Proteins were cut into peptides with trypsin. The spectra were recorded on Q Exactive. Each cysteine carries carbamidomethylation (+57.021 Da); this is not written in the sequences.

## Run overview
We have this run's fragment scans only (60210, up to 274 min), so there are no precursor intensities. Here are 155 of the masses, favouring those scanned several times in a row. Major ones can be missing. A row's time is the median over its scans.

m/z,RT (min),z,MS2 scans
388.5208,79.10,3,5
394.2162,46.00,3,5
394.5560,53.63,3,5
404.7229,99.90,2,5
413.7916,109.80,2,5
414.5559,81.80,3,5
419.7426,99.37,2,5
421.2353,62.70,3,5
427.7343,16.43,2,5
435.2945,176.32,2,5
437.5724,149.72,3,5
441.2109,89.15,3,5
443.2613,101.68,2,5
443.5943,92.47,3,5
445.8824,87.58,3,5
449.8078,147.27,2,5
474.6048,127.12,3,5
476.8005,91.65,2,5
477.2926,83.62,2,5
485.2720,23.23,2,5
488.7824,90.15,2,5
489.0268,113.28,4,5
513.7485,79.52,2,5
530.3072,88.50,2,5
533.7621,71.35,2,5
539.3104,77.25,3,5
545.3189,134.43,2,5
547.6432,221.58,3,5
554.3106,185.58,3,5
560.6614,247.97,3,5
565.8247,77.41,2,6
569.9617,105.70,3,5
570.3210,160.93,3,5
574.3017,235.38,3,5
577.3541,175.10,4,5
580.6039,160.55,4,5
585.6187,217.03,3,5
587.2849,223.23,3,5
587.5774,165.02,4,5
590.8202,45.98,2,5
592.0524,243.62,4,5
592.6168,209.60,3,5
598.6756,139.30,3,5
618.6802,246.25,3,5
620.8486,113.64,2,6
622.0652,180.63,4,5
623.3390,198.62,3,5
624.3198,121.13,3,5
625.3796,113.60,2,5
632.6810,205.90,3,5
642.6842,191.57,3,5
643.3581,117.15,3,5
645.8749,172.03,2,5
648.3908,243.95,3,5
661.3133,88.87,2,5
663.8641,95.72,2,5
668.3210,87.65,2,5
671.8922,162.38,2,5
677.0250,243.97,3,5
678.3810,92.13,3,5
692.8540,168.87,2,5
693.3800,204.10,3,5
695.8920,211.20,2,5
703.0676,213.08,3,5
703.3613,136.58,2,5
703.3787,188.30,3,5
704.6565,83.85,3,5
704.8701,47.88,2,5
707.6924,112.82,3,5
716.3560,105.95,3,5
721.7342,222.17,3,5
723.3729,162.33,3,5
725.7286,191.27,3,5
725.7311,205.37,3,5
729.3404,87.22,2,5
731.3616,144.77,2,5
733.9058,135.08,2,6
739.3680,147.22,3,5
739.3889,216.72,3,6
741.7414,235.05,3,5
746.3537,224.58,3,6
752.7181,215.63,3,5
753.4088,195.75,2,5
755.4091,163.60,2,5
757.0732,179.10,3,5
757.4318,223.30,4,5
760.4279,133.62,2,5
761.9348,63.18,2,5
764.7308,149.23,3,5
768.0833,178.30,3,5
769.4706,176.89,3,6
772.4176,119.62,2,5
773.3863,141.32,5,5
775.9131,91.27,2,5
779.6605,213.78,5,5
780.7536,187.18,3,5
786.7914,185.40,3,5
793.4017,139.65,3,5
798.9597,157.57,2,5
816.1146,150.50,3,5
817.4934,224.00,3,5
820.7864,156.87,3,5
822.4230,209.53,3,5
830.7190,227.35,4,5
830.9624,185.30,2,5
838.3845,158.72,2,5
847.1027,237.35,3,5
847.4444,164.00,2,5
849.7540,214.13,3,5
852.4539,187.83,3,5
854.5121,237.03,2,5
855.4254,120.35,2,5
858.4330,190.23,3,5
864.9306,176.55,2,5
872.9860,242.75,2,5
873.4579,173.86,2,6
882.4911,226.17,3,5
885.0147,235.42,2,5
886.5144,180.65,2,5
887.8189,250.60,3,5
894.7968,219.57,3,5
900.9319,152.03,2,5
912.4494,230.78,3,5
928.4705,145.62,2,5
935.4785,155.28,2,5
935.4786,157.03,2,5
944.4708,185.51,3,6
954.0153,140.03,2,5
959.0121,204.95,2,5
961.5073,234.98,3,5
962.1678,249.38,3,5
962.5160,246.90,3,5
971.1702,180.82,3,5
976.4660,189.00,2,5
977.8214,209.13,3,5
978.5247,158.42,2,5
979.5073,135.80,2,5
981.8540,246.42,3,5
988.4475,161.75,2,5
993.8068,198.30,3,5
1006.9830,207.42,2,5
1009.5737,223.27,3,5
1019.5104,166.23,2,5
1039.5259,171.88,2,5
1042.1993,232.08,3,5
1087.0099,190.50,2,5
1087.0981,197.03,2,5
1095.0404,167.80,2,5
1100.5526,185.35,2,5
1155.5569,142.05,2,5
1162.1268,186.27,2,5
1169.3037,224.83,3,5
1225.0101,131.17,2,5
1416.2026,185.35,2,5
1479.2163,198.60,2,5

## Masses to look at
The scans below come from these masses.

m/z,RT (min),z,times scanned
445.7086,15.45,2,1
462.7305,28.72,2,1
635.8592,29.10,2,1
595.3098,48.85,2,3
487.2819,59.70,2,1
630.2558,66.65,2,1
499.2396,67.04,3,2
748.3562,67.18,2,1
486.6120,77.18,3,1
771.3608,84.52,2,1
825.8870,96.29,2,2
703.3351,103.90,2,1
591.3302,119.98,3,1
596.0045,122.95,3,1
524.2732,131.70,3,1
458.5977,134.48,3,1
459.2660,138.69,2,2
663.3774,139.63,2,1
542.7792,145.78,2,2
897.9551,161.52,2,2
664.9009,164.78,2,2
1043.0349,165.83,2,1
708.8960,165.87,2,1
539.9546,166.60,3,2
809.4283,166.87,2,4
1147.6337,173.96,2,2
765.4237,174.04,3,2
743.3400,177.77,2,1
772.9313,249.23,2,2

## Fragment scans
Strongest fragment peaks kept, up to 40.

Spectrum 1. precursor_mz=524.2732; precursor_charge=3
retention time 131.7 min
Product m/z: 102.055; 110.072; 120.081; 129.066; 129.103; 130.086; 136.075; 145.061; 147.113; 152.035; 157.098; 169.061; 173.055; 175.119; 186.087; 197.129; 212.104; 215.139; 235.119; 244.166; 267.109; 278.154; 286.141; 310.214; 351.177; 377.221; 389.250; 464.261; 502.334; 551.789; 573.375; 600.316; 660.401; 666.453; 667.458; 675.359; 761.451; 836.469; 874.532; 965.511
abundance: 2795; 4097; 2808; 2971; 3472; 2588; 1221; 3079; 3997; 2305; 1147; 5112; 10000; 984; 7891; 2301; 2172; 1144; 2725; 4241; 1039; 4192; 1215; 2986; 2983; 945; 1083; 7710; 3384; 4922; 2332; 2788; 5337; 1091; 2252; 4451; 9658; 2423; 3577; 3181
Best match: GQVSPHEFLQAVMK [99%]
Fragment annotation: 102.055 = immonium E | 110.072 = immonium H | 120.081 = immonium F | 129.103 = y1-H2O | 130.086 = y1-NH3 | 147.113 = y1 | 169.061 = b2-NH3 | 186.087 = b2 | 278.154 = y2 | 377.221 = y3 | 551.789 = y9(2+) | 600.316 = y10(2+) | 836.469 = y7 | 965.511 = y8

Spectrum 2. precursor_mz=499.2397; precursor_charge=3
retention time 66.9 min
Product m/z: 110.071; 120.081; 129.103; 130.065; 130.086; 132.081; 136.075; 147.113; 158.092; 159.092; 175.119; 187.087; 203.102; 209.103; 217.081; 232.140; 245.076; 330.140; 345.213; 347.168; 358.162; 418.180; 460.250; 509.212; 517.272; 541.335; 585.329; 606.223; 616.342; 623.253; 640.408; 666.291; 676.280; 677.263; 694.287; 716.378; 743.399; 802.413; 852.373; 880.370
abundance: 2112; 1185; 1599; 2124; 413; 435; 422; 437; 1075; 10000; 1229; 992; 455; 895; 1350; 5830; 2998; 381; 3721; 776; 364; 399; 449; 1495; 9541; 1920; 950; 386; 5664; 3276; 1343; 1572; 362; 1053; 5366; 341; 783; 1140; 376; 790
Best match: HANGENAWVGIDGR [99%]
Fragment annotation: 110.071 = immonium H | 158.092 = y1-NH3 | 159.092 = immonium W | 175.119 = y1 | 209.103 = b2 | 232.140 = y2 | 330.140 = y3-NH3 | 347.168 = y3 | 460.250 = y4 | 509.212 = b5 | 517.272 = y5 | 606.223 = b6-NH3 | 616.342 = y6 | 623.253 = b6 | 666.291 = a7 | 676.280 = b7-H2O | 677.263 = b7-NH3 | 694.287 = b7 | 802.413 = y7 | 852.373 = a8 | 880.370 = b8

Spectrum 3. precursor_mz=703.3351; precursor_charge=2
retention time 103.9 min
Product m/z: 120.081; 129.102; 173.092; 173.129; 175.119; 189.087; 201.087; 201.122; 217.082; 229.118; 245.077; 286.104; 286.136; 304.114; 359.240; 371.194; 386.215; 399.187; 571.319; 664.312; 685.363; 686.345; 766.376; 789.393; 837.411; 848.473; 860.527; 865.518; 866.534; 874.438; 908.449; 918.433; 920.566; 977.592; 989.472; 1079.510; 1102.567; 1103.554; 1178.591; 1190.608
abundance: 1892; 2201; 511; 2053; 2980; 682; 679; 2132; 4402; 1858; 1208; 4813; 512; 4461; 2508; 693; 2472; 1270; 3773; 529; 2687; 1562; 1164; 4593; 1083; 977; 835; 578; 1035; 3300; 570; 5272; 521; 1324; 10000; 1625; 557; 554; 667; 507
Best match: TDSIAESMPDALR [99%]
Fragment annotation: 173.092 = int(AE-CO) | 173.129 = int(SI-CO) | 175.119 = y1 | 189.087 = a2 | 201.087 = int(AE) | 201.122 = int(SI) | 217.082 = b2 | 286.104 = b3-H2O | 304.114 = b3 | 359.240 = y3 | 399.187 = b4-H2O | 571.319 = y5 | 789.393 = y7 | 918.433 = y8 | 989.472 = y9

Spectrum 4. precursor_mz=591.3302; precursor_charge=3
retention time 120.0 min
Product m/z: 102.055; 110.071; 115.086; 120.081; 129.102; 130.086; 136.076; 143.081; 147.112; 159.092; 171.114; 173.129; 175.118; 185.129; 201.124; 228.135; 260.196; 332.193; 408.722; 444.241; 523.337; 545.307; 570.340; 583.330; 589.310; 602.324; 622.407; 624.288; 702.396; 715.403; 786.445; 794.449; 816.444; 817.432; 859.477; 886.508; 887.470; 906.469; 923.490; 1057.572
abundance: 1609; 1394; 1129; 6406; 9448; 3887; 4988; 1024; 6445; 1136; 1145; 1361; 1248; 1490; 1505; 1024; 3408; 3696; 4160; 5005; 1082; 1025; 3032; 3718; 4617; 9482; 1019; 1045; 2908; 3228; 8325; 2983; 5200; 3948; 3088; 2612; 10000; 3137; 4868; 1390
Best match: RPSTFLNAVALGNVGAGK [99%]
Fragment annotation: 120.081 = immonium F | 129.102 = y1-H2O | 130.086 = y1-NH3 | 147.112 = y1 | 171.114 = int(AV) | 185.129 = int(AL) | 228.135 = int(LN) | 332.193 = y4 | 408.722 = b7(2+) | 444.241 = b8(2+) | 545.307 = y6 | 589.310 = b5 | 602.324 = y7 | 702.396 = b6 | 715.403 = y8 | 786.445 = y9 | 816.444 = b7 | 859.477 = a8 | 887.470 = b8 | 1057.572 = b10

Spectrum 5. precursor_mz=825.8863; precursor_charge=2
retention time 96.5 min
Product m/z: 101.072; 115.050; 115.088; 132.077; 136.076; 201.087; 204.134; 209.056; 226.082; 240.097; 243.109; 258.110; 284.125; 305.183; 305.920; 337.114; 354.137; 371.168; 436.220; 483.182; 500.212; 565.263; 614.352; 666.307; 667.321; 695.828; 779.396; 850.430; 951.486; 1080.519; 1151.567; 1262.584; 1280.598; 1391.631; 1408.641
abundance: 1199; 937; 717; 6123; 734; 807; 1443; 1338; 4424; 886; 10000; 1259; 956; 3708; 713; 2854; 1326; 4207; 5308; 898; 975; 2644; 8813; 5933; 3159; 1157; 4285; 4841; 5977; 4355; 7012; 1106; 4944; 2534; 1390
Best match: NQQEAETAITEMTGK [99%]
Fragment annotation: 101.072 = immonium Q | 201.087 = int(EA) | 204.134 = y2 | 226.082 = b2-NH3 | 240.097 = int(QE-H2O) | 243.109 = b2 | 258.110 = int(QE) | 305.183 = y3 | 354.137 = b3-NH3 | 371.168 = b3 | 436.220 = y4 | 483.182 = b4-NH3 | 500.212 = b4 | 565.263 = y5 | 666.307 = y6 | 695.828 = y13-H2O(2+) | 779.396 = y7 | 850.430 = y8 | 951.486 = y9 | 1080.519 = y10 | 1151.567 = y11 | 1262.584 = y12-H2O | 1280.598 = y12 | 1391.631 = y13-NH3 | 1408.641 = y13

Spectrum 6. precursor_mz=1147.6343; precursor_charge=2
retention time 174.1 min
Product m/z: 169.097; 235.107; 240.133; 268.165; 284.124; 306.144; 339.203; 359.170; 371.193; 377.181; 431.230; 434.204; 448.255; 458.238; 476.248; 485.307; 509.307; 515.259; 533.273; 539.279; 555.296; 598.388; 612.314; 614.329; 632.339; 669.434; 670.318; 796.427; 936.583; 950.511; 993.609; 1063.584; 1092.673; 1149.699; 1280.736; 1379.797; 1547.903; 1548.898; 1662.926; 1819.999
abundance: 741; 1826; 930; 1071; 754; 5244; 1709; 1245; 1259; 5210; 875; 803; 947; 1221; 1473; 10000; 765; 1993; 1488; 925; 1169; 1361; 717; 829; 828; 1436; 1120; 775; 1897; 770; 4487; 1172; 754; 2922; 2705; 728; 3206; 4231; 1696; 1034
Best match: SFAAVGVDPAVMGVGPAVAIPAAVK [99%]
Fragment annotation: 169.097 = int(PA) | 235.107 = b2 | 240.133 = int(PAA) | 268.165 = int(PAV) | 284.124 = int(DPA) | 306.144 = b3 | 339.203 = int(PAVA) | 359.170 = b4-H2O | 371.193 = int(VGVD) | 377.181 = b4 | 448.255 = a5 | 458.238 = b5-H2O | 476.248 = b5 | 485.307 = y5 | 515.259 = b6-H2O | 533.273 = b6 | 555.296 = int(PAVMGV) | 598.388 = y6 | 614.329 = b7-H2O | 632.339 = b7 | 669.434 = y7 | 936.583 = y10 | 993.609 = y11 | 1092.673 = y12 | 1149.699 = y13 | 1280.736 = y14 | 1379.797 = y15 | 1547.903 = y17 | 1548.898 = y17 13C | 1662.926 = y18

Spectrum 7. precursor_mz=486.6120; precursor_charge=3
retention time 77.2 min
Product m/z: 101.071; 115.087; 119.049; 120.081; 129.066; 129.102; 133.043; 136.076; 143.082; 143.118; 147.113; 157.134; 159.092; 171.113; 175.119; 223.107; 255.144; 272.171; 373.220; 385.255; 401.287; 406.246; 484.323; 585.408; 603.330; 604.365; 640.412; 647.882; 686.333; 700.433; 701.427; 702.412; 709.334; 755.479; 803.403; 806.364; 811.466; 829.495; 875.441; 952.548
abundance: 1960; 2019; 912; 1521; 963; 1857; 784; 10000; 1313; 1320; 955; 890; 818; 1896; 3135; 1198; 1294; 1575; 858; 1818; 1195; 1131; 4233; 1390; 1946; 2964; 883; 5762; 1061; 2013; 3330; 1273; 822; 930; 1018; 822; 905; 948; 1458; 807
Best match: YSVRPNTGVVLPR [99%]
Fragment annotation: 136.076 = immonium Y | 175.119 = y1 | 223.107 = a2 | 255.144 = y2-NH3 | 272.171 = y2 | 385.255 = y3 | 484.323 = y4 | 603.330 = b5 | 604.365 = y11(2+) | 640.412 = y6 | 647.882 = y12(2+) | 875.441 = b8 | 952.548 = y9

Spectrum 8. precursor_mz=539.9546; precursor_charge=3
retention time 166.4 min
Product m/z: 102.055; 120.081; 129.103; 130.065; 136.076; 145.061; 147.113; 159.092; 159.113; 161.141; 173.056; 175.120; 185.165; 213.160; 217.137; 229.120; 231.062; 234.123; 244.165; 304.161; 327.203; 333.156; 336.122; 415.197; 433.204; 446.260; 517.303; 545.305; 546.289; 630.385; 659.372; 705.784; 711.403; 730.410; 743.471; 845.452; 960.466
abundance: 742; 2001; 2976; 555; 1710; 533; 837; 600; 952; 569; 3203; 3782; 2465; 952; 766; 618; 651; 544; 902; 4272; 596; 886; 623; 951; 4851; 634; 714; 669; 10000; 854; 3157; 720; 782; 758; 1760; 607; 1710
Best match: VLNFAIDDAILEER [99%]
Fragment annotation: 102.055 = immonium E | 120.081 = immonium F | 175.120 = y1 | 185.165 = a2 | 213.160 = b2 | 229.120 = int(ID) | 231.062 = int(DD) | 304.161 = y2 | 327.203 = b3 | 333.156 = int(NFA) | 415.197 = y3-H2O | 433.204 = y3 | 545.305 = b5 | 546.289 = y4 | 659.372 = y5 | 730.410 = y6 | 960.466 = y8

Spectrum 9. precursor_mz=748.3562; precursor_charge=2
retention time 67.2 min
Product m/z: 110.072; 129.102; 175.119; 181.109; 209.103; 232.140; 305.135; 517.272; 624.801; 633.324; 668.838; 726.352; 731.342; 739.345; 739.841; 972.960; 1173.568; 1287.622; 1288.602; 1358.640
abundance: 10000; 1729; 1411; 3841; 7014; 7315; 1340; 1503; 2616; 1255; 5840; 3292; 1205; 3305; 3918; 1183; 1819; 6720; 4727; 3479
Same neutral mass as scan 2, in a different charge state and at about the same time. Recurring here: that scan's b2, y1, y2 and y5.
Best match: HANGENAWVGIDGR [90%]
Fragment annotation: 110.072 = immonium H | 175.119 = y1 | 181.109 = a2 | 209.103 = b2 | 232.140 = y2 | 305.135 = b3-H2O | 517.272 = y5 | 739.345 = precursor-H2O(2+) | 739.841 = precursor-NH3(2+) | 1173.568 = y11 | 1358.640 = y13

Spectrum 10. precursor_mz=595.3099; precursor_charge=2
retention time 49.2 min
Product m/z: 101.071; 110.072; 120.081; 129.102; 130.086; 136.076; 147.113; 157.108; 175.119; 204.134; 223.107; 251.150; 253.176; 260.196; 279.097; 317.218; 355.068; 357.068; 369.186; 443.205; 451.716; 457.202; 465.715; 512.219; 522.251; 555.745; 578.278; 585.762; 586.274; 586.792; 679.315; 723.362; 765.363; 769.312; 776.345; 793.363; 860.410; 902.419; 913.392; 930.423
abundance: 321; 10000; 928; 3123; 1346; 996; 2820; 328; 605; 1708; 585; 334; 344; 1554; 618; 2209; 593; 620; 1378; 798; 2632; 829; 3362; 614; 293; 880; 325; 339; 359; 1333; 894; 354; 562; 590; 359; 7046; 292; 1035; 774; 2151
Best match: RPDYFNHIK [99%]
Fragment annotation: 110.072 = immonium H | 120.081 = immonium F | 129.102 = y1-H2O | 130.086 = y1-NH3 | 136.076 = immonium Y | 147.113 = y1 | 251.150 = int(HI) | 260.196 = y2 | 279.097 = int(DY) | 369.186 = b3 | 457.202 = b7-NH3(2+) | 465.715 = b7(2+) | 522.251 = b8(2+) | 586.792 = precursor-NH3(2+) | 679.315 = b5 | 765.363 = a6 | 776.345 = b6-NH3 | 793.363 = b6 | 902.419 = a7 | 913.392 = b7-NH3 | 930.423 = b7

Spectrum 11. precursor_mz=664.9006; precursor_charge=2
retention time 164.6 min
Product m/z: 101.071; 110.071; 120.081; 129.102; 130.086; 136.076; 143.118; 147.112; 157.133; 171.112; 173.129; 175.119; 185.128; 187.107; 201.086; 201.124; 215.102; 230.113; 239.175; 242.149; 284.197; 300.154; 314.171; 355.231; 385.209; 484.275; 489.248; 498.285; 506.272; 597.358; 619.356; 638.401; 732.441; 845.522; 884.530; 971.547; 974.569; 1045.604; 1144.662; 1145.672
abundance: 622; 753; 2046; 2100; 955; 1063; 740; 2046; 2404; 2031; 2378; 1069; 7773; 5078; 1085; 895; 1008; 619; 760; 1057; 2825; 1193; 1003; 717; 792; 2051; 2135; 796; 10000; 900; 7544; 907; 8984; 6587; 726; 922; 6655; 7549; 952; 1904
Best match: LAVAEILLPAYR [99%]
Fragment annotation: 136.076 = immonium Y | 143.118 = int(AV-CO) | 157.133 = a2 | 171.112 = int(AV) | 175.119 = y1 | 185.128 = b2 | 201.086 = int(AE) | 242.149 = int(AVA) | 284.197 = b3 | 300.154 = int(VAE) | 314.171 = int(AEI) | 355.231 = b4 | 484.275 = b5 | 489.248 = y4-NH3 | 506.272 = y4 | 597.358 = b6 | 619.356 = y5 | 732.441 = y6 | 845.522 = y7 | 974.569 = y8 | 1045.604 = y9 | 1144.662 = y10

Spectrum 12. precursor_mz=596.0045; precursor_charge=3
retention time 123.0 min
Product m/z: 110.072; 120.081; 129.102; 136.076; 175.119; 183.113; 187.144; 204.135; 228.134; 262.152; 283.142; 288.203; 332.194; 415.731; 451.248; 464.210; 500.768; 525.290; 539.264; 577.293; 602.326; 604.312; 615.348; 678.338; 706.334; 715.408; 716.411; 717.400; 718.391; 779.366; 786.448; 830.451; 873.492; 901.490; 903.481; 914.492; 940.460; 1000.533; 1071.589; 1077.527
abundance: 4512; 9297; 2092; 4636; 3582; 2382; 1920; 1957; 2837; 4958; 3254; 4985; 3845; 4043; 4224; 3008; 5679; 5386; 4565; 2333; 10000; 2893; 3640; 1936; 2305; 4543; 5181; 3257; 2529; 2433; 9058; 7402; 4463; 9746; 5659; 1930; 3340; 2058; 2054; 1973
Best match: R[+14.0157]PSTFLNAVALGNVGAGK [35%]
Fragment annotation: 120.081 = immonium F | 129.102 = y1-H2O | 204.135 = y2 | 228.134 = int(LN) | 332.194 = y4 | 415.731 = b7(2+) | 451.248 = b8(2+) | 602.326 = y7 | 715.408 = y8 | 716.411 = b6 | 786.448 = y9 | 830.451 = b7 | 873.492 = a8 | 901.490 = b8 | 1071.589 = b10

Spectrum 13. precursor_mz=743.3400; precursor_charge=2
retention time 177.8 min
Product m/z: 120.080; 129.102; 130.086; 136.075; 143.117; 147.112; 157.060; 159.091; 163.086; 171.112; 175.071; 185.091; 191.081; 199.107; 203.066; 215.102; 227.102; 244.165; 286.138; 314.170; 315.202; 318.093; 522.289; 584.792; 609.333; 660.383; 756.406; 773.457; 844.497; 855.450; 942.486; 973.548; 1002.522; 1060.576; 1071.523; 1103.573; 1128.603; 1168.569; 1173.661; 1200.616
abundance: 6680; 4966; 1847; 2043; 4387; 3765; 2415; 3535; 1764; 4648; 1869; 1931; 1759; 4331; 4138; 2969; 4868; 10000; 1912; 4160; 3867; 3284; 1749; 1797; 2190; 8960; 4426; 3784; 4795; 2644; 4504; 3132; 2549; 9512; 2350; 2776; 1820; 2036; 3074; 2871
Best match: SDDPEWFFFAPK [99%]
Fragment annotation: 120.080 = immonium F | 129.102 = y1-H2O | 130.086 = y1-NH3 | 147.112 = y1 | 159.091 = immonium W | 175.071 = a2 | 203.066 = b2 | 244.165 = y2 | 315.202 = y3 | 318.093 = b3 | 584.792 = y9(2+) | 609.333 = y5 | 756.406 = y6 | 942.486 = y7 | 1071.523 = y8 | 1168.569 = y9
Probable second peptide in the scan: VDVLSEALPFIQR/2 at m/z 743.92, with 215.102 = b2 | 314.170 = b3 | 660.383 = y5 | 844.497 = y7 | 973.548 = y8 | 1060.576 = y9 | 1173.661 = y10

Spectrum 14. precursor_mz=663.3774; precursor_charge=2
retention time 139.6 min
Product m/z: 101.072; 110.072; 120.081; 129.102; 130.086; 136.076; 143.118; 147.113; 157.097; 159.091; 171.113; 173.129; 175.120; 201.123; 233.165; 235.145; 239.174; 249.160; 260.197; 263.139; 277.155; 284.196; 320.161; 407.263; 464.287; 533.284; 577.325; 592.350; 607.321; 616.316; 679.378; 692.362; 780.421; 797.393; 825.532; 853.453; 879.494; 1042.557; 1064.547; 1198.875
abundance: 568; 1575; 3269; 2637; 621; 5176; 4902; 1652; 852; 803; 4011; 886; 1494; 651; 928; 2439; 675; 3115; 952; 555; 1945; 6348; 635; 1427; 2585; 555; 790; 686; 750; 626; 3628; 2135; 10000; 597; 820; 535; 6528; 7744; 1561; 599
Best match: GLIYVTSQGFLK [99%]
Fragment annotation: 101.072 = immonium Q | 120.081 = immonium F | 129.102 = y1-H2O | 130.086 = y1-NH3 | 136.076 = immonium Y | 143.118 = a2 | 147.113 = y1 | 171.113 = b2 | 173.129 = int(VT-CO) | 201.123 = int(VT) | 235.145 = int(YV-CO) | 249.160 = int(IY-CO) | 260.197 = y2 | 263.139 = int(YV) | 277.155 = int(IY) | 284.196 = b3 | 407.263 = y3 | 464.287 = y4 | 592.350 = y5 | 679.378 = y6 | 780.421 = y7 | 879.494 = y8 | 1042.557 = y9

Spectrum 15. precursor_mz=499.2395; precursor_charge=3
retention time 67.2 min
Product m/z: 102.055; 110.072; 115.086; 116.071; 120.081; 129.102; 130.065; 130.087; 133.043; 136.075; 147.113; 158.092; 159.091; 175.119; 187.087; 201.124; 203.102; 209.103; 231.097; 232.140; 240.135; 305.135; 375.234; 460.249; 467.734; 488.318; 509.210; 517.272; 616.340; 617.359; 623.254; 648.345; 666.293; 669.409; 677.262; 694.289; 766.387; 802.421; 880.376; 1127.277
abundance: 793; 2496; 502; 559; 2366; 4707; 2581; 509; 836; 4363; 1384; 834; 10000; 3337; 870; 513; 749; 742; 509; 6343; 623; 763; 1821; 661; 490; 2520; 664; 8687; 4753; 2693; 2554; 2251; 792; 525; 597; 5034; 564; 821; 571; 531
The same precursor as scan 2 and at about the same time. Shared peaks include scan 2's b7, b8, y1, y2, y4, y5, y6 and y7.
Best match: HANGENAWVGIDGR [99%]
Fragment annotation: 102.055 = immonium E | 110.072 = immonium H | 158.092 = y1-NH3 | 159.091 = immonium W | 175.119 = y1 | 209.103 = b2 | 232.140 = y2 | 305.135 = b3-H2O | 460.249 = y4 | 509.210 = b5 | 517.272 = y5 | 616.340 = y6 | 623.254 = b6 | 666.293 = a7 | 677.262 = b7-NH3 | 694.289 = b7 | 802.421 = y7 | 880.376 = b8

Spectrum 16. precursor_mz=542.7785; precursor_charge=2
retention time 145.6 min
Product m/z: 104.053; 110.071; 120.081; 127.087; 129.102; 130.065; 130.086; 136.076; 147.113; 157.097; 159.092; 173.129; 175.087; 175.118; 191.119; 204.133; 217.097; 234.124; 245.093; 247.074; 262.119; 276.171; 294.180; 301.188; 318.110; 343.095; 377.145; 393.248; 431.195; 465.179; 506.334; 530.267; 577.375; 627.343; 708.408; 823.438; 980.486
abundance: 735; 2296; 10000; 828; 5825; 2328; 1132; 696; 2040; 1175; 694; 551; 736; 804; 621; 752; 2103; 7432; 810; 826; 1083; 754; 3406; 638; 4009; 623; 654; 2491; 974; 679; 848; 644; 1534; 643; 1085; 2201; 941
Best match: NFDMAIVFK [99%]
Fragment annotation: 104.053 = immonium M | 120.081 = immonium F | 129.102 = y1-H2O | 130.086 = y1-NH3 | 147.113 = y1 | 234.124 = a2 | 245.093 = b2-NH3 | 247.074 = int(DM) | 262.119 = b2 | 276.171 = y2-H2O | 294.180 = y2 | 318.110 = int(DMA) | 377.145 = b3 | 393.248 = y3 | 431.195 = int(DMAI) | 465.179 = int(FDMA) | 506.334 = y4 | 577.375 = y5 | 708.408 = y6 | 823.438 = y7

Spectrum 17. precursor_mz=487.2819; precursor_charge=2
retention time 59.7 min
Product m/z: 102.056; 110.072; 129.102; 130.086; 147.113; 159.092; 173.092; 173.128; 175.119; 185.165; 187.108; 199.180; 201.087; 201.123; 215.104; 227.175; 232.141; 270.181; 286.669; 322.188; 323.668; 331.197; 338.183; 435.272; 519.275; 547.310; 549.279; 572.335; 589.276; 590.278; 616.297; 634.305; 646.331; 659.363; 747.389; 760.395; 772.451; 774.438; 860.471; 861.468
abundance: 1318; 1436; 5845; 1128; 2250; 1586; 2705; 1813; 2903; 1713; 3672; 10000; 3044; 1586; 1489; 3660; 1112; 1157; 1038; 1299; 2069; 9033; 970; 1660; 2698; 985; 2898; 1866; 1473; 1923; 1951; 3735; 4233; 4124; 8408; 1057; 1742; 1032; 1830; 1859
Best match: LLLDSTPSK [98%]
Fragment annotation: 129.102 = y1-H2O | 130.086 = y1-NH3 | 147.113 = y1 | 199.180 = a2 | 227.175 = b2 | 331.197 = y3 | 519.275 = y5 | 616.297 = y6-H2O | 634.305 = y6 | 747.389 = y7 | 860.471 = y8 | 861.468 = y8 13C

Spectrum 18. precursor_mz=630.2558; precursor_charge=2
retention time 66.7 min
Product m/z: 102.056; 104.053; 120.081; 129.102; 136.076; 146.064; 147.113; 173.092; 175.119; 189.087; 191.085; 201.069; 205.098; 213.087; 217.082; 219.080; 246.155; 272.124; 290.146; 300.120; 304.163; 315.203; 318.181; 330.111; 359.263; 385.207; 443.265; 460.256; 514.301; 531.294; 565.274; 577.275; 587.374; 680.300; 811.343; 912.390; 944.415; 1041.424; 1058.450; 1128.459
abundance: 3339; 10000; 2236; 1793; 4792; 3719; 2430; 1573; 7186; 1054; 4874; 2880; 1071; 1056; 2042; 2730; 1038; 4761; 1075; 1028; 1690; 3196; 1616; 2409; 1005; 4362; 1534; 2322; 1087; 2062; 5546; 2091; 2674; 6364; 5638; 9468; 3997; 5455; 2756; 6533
Best match: MSETMDNFER [99%]
Fragment annotation: 102.056 = immonium E | 104.053 = immonium M | 120.081 = immonium F | 175.119 = y1 | 189.087 = int(SE-CO) | 191.085 = a2 | 201.069 = b2-H2O | 217.082 = int(SE) | 219.080 = b2 | 304.163 = y2 | 330.111 = b3-H2O | 565.274 = y4 | 680.300 = y5 | 811.343 = y6 | 912.390 = y7 | 1041.424 = y8 | 1128.459 = y9

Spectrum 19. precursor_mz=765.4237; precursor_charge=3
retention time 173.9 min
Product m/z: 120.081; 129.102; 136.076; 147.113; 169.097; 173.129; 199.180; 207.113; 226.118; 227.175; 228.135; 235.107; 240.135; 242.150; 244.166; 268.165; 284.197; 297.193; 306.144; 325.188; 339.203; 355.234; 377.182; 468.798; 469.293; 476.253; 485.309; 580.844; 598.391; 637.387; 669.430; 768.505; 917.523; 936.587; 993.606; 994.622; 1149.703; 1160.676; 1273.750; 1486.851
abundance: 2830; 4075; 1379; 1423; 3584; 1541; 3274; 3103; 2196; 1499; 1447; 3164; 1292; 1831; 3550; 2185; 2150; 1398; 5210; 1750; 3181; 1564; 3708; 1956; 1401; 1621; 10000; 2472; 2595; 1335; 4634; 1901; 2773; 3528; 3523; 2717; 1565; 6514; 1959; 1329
Same neutral mass as scan 6, at another charge and at about the same time. Recurring here: that scan's b4, b5, y5, y6, y7, y10, y11 and y13.
Best match: SFAAVGVDPAVMGVGPAVAIPAAVK [99%]
Fragment annotation: 120.081 = immonium F | 129.102 = y1-H2O | 147.113 = y1 | 169.097 = int(PA) | 207.113 = a2 | 226.118 = int(GPA) | 228.135 = int(AVG) | 235.107 = b2 | 240.135 = int(PAA) | 242.150 = int(AAV) | 268.165 = int(PAV) | 284.197 = int(VAI) | 306.144 = b3 | 325.188 = int(VGPA) | 339.203 = int(PAVA) | 355.234 = int(AVAI) | 377.182 = b4 | 468.798 = y10(2+) | 476.253 = b5 | 485.309 = y5 | 598.391 = y6 | 669.430 = y7 | 768.505 = y8 | 936.587 = y10 | 993.606 = y11 | 1149.703 = y13

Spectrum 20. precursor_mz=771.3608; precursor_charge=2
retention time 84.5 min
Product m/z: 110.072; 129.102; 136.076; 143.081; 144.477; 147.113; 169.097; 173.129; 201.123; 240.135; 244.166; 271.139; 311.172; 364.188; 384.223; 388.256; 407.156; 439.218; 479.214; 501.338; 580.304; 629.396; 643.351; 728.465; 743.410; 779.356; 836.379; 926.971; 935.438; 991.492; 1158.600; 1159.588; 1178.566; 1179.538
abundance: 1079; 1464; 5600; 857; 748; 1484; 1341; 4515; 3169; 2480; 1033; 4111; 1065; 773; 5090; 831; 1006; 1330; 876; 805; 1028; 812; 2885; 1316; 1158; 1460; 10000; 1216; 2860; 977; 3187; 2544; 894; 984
Best match: SLYDQVGPDQYEK [99%]
Fragment annotation: 129.102 = y1-H2O | 136.076 = immonium Y | 147.113 = y1 | 173.129 = a2 | 201.123 = b2 | 364.188 = b3 | 407.156 = int(YDQ) | 439.218 = y3 | 479.214 = b4 | 779.356 = y6 | 836.379 = y7 | 935.438 = y8

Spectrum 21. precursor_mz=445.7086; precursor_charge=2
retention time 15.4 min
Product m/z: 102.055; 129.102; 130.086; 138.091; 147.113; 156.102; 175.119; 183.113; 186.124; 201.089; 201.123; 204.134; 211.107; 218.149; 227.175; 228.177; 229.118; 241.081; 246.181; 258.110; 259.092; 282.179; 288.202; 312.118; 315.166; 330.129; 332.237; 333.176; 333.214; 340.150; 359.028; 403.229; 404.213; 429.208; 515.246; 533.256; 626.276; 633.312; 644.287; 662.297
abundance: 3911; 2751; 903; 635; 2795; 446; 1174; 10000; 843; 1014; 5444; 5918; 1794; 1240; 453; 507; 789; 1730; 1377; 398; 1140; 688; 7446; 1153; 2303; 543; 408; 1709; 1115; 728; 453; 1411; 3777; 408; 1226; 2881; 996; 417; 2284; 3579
Best match: EVEEAEGK [99%]
Fragment annotation: 102.055 = a1 | 129.102 = y1-H2O | 130.086 = y1-NH3 | 147.113 = y1 | 186.124 = y2-H2O | 201.123 = a2 | 204.134 = y2 | 211.107 = b2-H2O | 229.118 = b2 | 241.081 = int(EE-H2O) | 258.110 = int(AEG) | 259.092 = int(EE) | 312.118 = int(EEA-H2O) | 315.166 = y3-H2O | 330.129 = int(EEA) | 333.176 = y3 | 340.150 = b3-H2O | 404.213 = y4 | 515.246 = y5-H2O | 533.256 = y5 | 644.287 = y6-H2O | 662.297 = y6

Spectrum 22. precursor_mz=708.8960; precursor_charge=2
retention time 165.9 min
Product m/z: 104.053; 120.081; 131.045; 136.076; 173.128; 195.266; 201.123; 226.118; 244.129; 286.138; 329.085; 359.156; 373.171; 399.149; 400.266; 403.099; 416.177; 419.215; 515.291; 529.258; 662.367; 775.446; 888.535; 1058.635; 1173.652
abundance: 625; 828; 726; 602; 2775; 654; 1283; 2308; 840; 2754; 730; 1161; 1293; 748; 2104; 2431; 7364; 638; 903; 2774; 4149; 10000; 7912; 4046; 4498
Best match: [+43.0058]-SIDGLILFDRPK [85%]
Fragment annotation: 120.081 = immonium F | 131.045 = b1 | 226.118 = b2-H2O | 244.129 = b2 | 286.138 = int(IDG) | 359.156 = b3 | 400.266 = y3 | 416.177 = b4 | 515.291 = y4 | 529.258 = b5 | 662.367 = y5 | 775.446 = y6 | 888.535 = y7 | 1058.635 = y9 | 1173.652 = y10

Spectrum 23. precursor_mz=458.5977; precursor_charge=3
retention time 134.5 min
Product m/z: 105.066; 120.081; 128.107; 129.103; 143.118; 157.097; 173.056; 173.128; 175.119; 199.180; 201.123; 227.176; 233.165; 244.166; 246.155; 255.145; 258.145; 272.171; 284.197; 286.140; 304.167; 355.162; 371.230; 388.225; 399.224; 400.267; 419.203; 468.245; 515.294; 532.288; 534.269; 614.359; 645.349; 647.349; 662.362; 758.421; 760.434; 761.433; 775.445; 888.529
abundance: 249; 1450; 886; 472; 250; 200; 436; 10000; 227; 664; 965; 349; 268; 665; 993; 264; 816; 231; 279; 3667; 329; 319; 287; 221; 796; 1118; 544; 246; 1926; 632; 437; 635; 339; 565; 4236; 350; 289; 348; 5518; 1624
Compared with scan 22, the neutral mass is about 43.01 Da lighter. Shared peaks include scan 22's y3, y4, y5, y6 and y7. Shifted by that mass: that scan's b2 to 201.123.
Best match: SIDGLILFDRPK [99%]
Fragment annotation: 120.081 = immonium F | 129.103 = y1-H2O | 173.056 = int(DG) | 173.128 = a2 | 199.180 = int(LI-CO) | 201.123 = b2 | 227.176 = int(LI) | 244.166 = y2 | 284.197 = int(GLI) | 286.140 = int(IDG) | 355.162 = b4-H2O | 388.225 = y6(2+) | 399.224 = int(IDGL) | 400.267 = y3 | 419.203 = int(FDR) | 468.245 = b5-H2O | 515.294 = y4 | 532.288 = int(LFDR) | 662.362 = y5 | 758.421 = y6-NH3 | 775.445 = y6 | 888.529 = y7

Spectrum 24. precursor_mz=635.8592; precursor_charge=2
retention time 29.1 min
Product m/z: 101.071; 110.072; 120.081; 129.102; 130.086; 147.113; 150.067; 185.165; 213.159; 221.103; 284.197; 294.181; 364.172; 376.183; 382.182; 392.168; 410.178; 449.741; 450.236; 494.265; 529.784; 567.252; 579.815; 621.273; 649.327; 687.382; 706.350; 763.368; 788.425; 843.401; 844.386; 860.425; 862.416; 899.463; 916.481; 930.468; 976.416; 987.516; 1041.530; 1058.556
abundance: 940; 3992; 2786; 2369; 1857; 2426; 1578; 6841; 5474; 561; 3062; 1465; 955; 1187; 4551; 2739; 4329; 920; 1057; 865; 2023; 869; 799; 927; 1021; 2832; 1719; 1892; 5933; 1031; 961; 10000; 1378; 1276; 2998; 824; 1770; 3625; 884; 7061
Best match: LVAAQTGTRPEK [99%]
Fragment annotation: 101.071 = immonium Q | 129.102 = y1-H2O | 130.086 = y1-NH3 | 147.113 = y1 | 185.165 = a2 | 213.159 = b2 | 284.197 = b3 | 449.741 = y8-H2O(2+) | 450.236 = y8-NH3(2+) | 494.265 = y9(2+) | 529.784 = y10(2+) | 687.382 = y6 | 788.425 = y7 | 899.463 = y8-NH3 | 916.481 = y8 | 987.516 = y9 | 1041.530 = y10-NH3 | 1058.556 = y10

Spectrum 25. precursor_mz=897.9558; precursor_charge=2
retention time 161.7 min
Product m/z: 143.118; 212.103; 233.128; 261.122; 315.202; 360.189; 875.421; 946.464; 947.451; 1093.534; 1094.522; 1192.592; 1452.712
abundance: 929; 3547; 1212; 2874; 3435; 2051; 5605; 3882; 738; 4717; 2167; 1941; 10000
Best match: ATGIPYVFAPCVAVCR[+14.0157] [35%]
Fragment annotation: 212.103 = b3-H2O | 233.128 = int(PY-CO) | 261.122 = int(PY) | 360.189 = int(PYV) | 875.421 = y7 | 946.464 = y8 | 1093.534 = y9 | 1192.592 = y10 | 1452.712 = y12

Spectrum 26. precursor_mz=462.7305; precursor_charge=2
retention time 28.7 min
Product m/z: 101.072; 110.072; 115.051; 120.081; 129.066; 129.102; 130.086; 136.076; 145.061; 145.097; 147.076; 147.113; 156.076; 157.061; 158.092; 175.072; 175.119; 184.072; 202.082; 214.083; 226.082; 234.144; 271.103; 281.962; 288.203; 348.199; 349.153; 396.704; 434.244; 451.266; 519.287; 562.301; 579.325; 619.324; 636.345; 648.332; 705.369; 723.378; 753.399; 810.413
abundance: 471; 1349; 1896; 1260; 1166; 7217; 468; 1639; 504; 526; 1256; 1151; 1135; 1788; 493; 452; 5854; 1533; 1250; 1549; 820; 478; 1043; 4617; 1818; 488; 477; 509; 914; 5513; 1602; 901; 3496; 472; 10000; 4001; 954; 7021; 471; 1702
Best match: GGSSGQYIR [99%]
Fragment annotation: 101.072 = immonium Q | 115.051 = b2 | 136.076 = immonium Y | 145.061 = int(GS) | 147.076 = int(SS-CO) | 157.061 = int(SS-H2O) | 158.092 = y1-NH3 | 175.072 = int(SS) | 175.119 = y1 | 184.072 = b3-H2O | 202.082 = b3 | 271.103 = b4-H2O | 288.203 = y2 | 349.153 = int(GQY) | 396.704 = y7-H2O(2+) | 434.244 = y3-NH3 | 451.266 = y3 | 562.301 = y4-NH3 | 579.325 = y4 | 619.324 = y5-NH3 | 636.345 = y5 | 705.369 = y6-H2O | 723.378 = y6 | 810.413 = y7

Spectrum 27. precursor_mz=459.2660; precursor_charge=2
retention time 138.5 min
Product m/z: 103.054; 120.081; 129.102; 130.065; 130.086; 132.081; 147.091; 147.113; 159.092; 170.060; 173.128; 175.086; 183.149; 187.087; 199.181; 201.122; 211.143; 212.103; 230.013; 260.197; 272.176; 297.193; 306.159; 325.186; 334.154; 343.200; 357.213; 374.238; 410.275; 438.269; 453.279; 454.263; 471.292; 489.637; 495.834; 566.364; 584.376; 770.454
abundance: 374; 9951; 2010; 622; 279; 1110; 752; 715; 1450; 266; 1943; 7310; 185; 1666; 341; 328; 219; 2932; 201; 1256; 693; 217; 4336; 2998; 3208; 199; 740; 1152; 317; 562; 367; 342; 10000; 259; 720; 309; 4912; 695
Best match: FWIPNLK [99%]
Fragment annotation: 120.081 = immonium F | 129.102 = y1-H2O | 130.086 = y1-NH3 | 147.113 = y1 | 159.092 = immonium W | 183.149 = int(IP-CO) | 211.143 = int(IP) | 212.103 = int(PN) | 260.197 = y2 | 306.159 = a2 | 325.186 = int(IPN) | 334.154 = b2 | 357.213 = y3-NH3 | 374.238 = y3 | 438.269 = int(IPNL) | 453.279 = y4-H2O | 454.263 = y4-NH3 | 471.292 = y4 | 584.376 = y5 | 770.454 = y6

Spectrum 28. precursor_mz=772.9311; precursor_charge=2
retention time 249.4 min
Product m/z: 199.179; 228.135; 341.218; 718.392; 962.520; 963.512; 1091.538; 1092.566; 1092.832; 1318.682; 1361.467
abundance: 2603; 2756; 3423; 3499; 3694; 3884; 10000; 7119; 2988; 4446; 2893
Best match: LLNLEMLVMEIAR [90%]
Fragment annotation: 199.179 = a2 | 228.135 = int(LN) | 341.218 = b3 | 718.392 = y6 | 962.520 = y8 | 1318.682 = y11

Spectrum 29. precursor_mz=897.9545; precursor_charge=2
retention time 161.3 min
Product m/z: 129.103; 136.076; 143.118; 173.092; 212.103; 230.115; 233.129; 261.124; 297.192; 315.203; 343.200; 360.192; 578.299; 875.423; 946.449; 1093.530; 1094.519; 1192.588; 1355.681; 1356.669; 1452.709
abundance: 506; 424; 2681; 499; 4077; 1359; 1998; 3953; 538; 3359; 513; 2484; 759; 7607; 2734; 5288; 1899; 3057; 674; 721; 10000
Best match: ATGIPYVFAPCVAVCR[+14.0157] [85%]
Fragment annotation: 136.076 = immonium Y | 173.092 = b2 | 212.103 = b3-H2O | 230.115 = b3 | 233.129 = int(PY-CO) | 261.124 = int(PY) | 315.203 = a4 | 343.200 = b4 | 360.192 = int(PYV) | 578.299 = int(PYVFA) | 875.423 = y7 | 946.449 = y8 | 1093.530 = y9 | 1192.588 = y10 | 1355.681 = y11 | 1452.709 = y12

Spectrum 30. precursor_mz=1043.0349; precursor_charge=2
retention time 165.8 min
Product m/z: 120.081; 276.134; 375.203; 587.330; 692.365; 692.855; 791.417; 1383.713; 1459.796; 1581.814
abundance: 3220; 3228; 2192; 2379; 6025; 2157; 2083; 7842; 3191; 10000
Best match: AGFVEPTPIQSQGWPMALR [90%]
Fragment annotation: 120.081 = immonium F | 276.134 = b3 | 375.203 = b4 | 587.330 = y5 | 692.365 = y12(2+) | 791.417 = y14(2+) | 1383.713 = y12 | 1581.814 = y14

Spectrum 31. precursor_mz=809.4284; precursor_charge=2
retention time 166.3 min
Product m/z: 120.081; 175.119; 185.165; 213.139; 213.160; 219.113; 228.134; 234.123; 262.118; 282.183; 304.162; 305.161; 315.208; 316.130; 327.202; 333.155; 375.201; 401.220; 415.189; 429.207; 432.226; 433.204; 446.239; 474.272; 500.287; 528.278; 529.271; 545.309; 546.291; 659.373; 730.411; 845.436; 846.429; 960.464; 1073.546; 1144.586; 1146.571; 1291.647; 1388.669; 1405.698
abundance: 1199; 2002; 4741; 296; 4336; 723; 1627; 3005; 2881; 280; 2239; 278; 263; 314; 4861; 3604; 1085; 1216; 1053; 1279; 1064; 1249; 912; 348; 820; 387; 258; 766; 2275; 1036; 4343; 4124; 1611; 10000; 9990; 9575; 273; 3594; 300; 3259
Same neutral mass as scan 8, in a different charge state and at about the same time. The peaks in common include that scan's b5, y1, y2, y3, y4, y5, y6 and y8.
Best match: VLNFAIDDAILEER [99%]
Fragment annotation: 120.081 = immonium F | 175.119 = y1 | 185.165 = a2 | 213.160 = b2 | 219.113 = int(FA) | 228.134 = int(LN) | 234.123 = int(NF-CO) | 262.118 = int(NF) | 304.162 = y2 | 327.202 = b3 | 333.155 = int(NFA) | 375.201 = int(LNF) | 415.189 = y3-H2O | 433.204 = y3 | 446.239 = int(LNFA) | 474.272 = b4 | 528.278 = b5-NH3 | 545.309 = b5 | 546.291 = y4 | 659.373 = y5 | 730.411 = y6 | 845.436 = y7 | 960.464 = y8 | 1073.546 = y9 | 1144.586 = y10 | 1291.647 = y11 | 1388.669 = y12-NH3 | 1405.698 = y12

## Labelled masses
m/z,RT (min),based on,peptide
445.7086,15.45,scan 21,EVEEAEGK
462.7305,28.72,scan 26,GGSSGQYIR
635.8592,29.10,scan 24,LVAAQTGTRPEK
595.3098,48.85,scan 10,RPDYFNHIK
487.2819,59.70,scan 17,LLLDSTPSK
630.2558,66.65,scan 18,MSETMDNFER
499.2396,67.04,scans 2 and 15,HANGENAWVGIDGR
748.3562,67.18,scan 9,HANGENAWVGIDGR
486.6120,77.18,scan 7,YSVRPNTGVVLPR
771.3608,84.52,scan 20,SLYDQVGPDQYEK
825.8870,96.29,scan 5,NQQEAETAITEMTGK
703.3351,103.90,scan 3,TDSIAESMPDALR
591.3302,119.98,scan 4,RPSTFLNAVALGNVGAGK
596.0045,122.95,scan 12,R[+14.0157]PSTFLNAVALGNVGAGK (only a guess)
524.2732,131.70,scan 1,GQVSPHEFLQAVMK
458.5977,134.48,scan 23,SIDGLILFDRPK
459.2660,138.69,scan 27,FWIPNLK
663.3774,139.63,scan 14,GLIYVTSQGFLK
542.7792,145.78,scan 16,NFDMAIVFK
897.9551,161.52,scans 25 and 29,ATGIPYVFAPCVAVCR[+14.0157]
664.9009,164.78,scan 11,LAVAEILLPAYR
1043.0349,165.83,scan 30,AGFVEPTPIQSQGWPMALR
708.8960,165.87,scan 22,[+43.0058]-SIDGLILFDRPK
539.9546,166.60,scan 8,VLNFAIDDAILEER
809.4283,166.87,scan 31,VLNFAIDDAILEER
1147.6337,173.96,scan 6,SFAAVGVDPAVMGVGPAVAIPAAVK
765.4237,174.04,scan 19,SFAAVGVDPAVMGVGPAVAIPAAVK
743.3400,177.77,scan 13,SDDPEWFFFAPK
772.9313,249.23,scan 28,LLNLEMLVMEIAR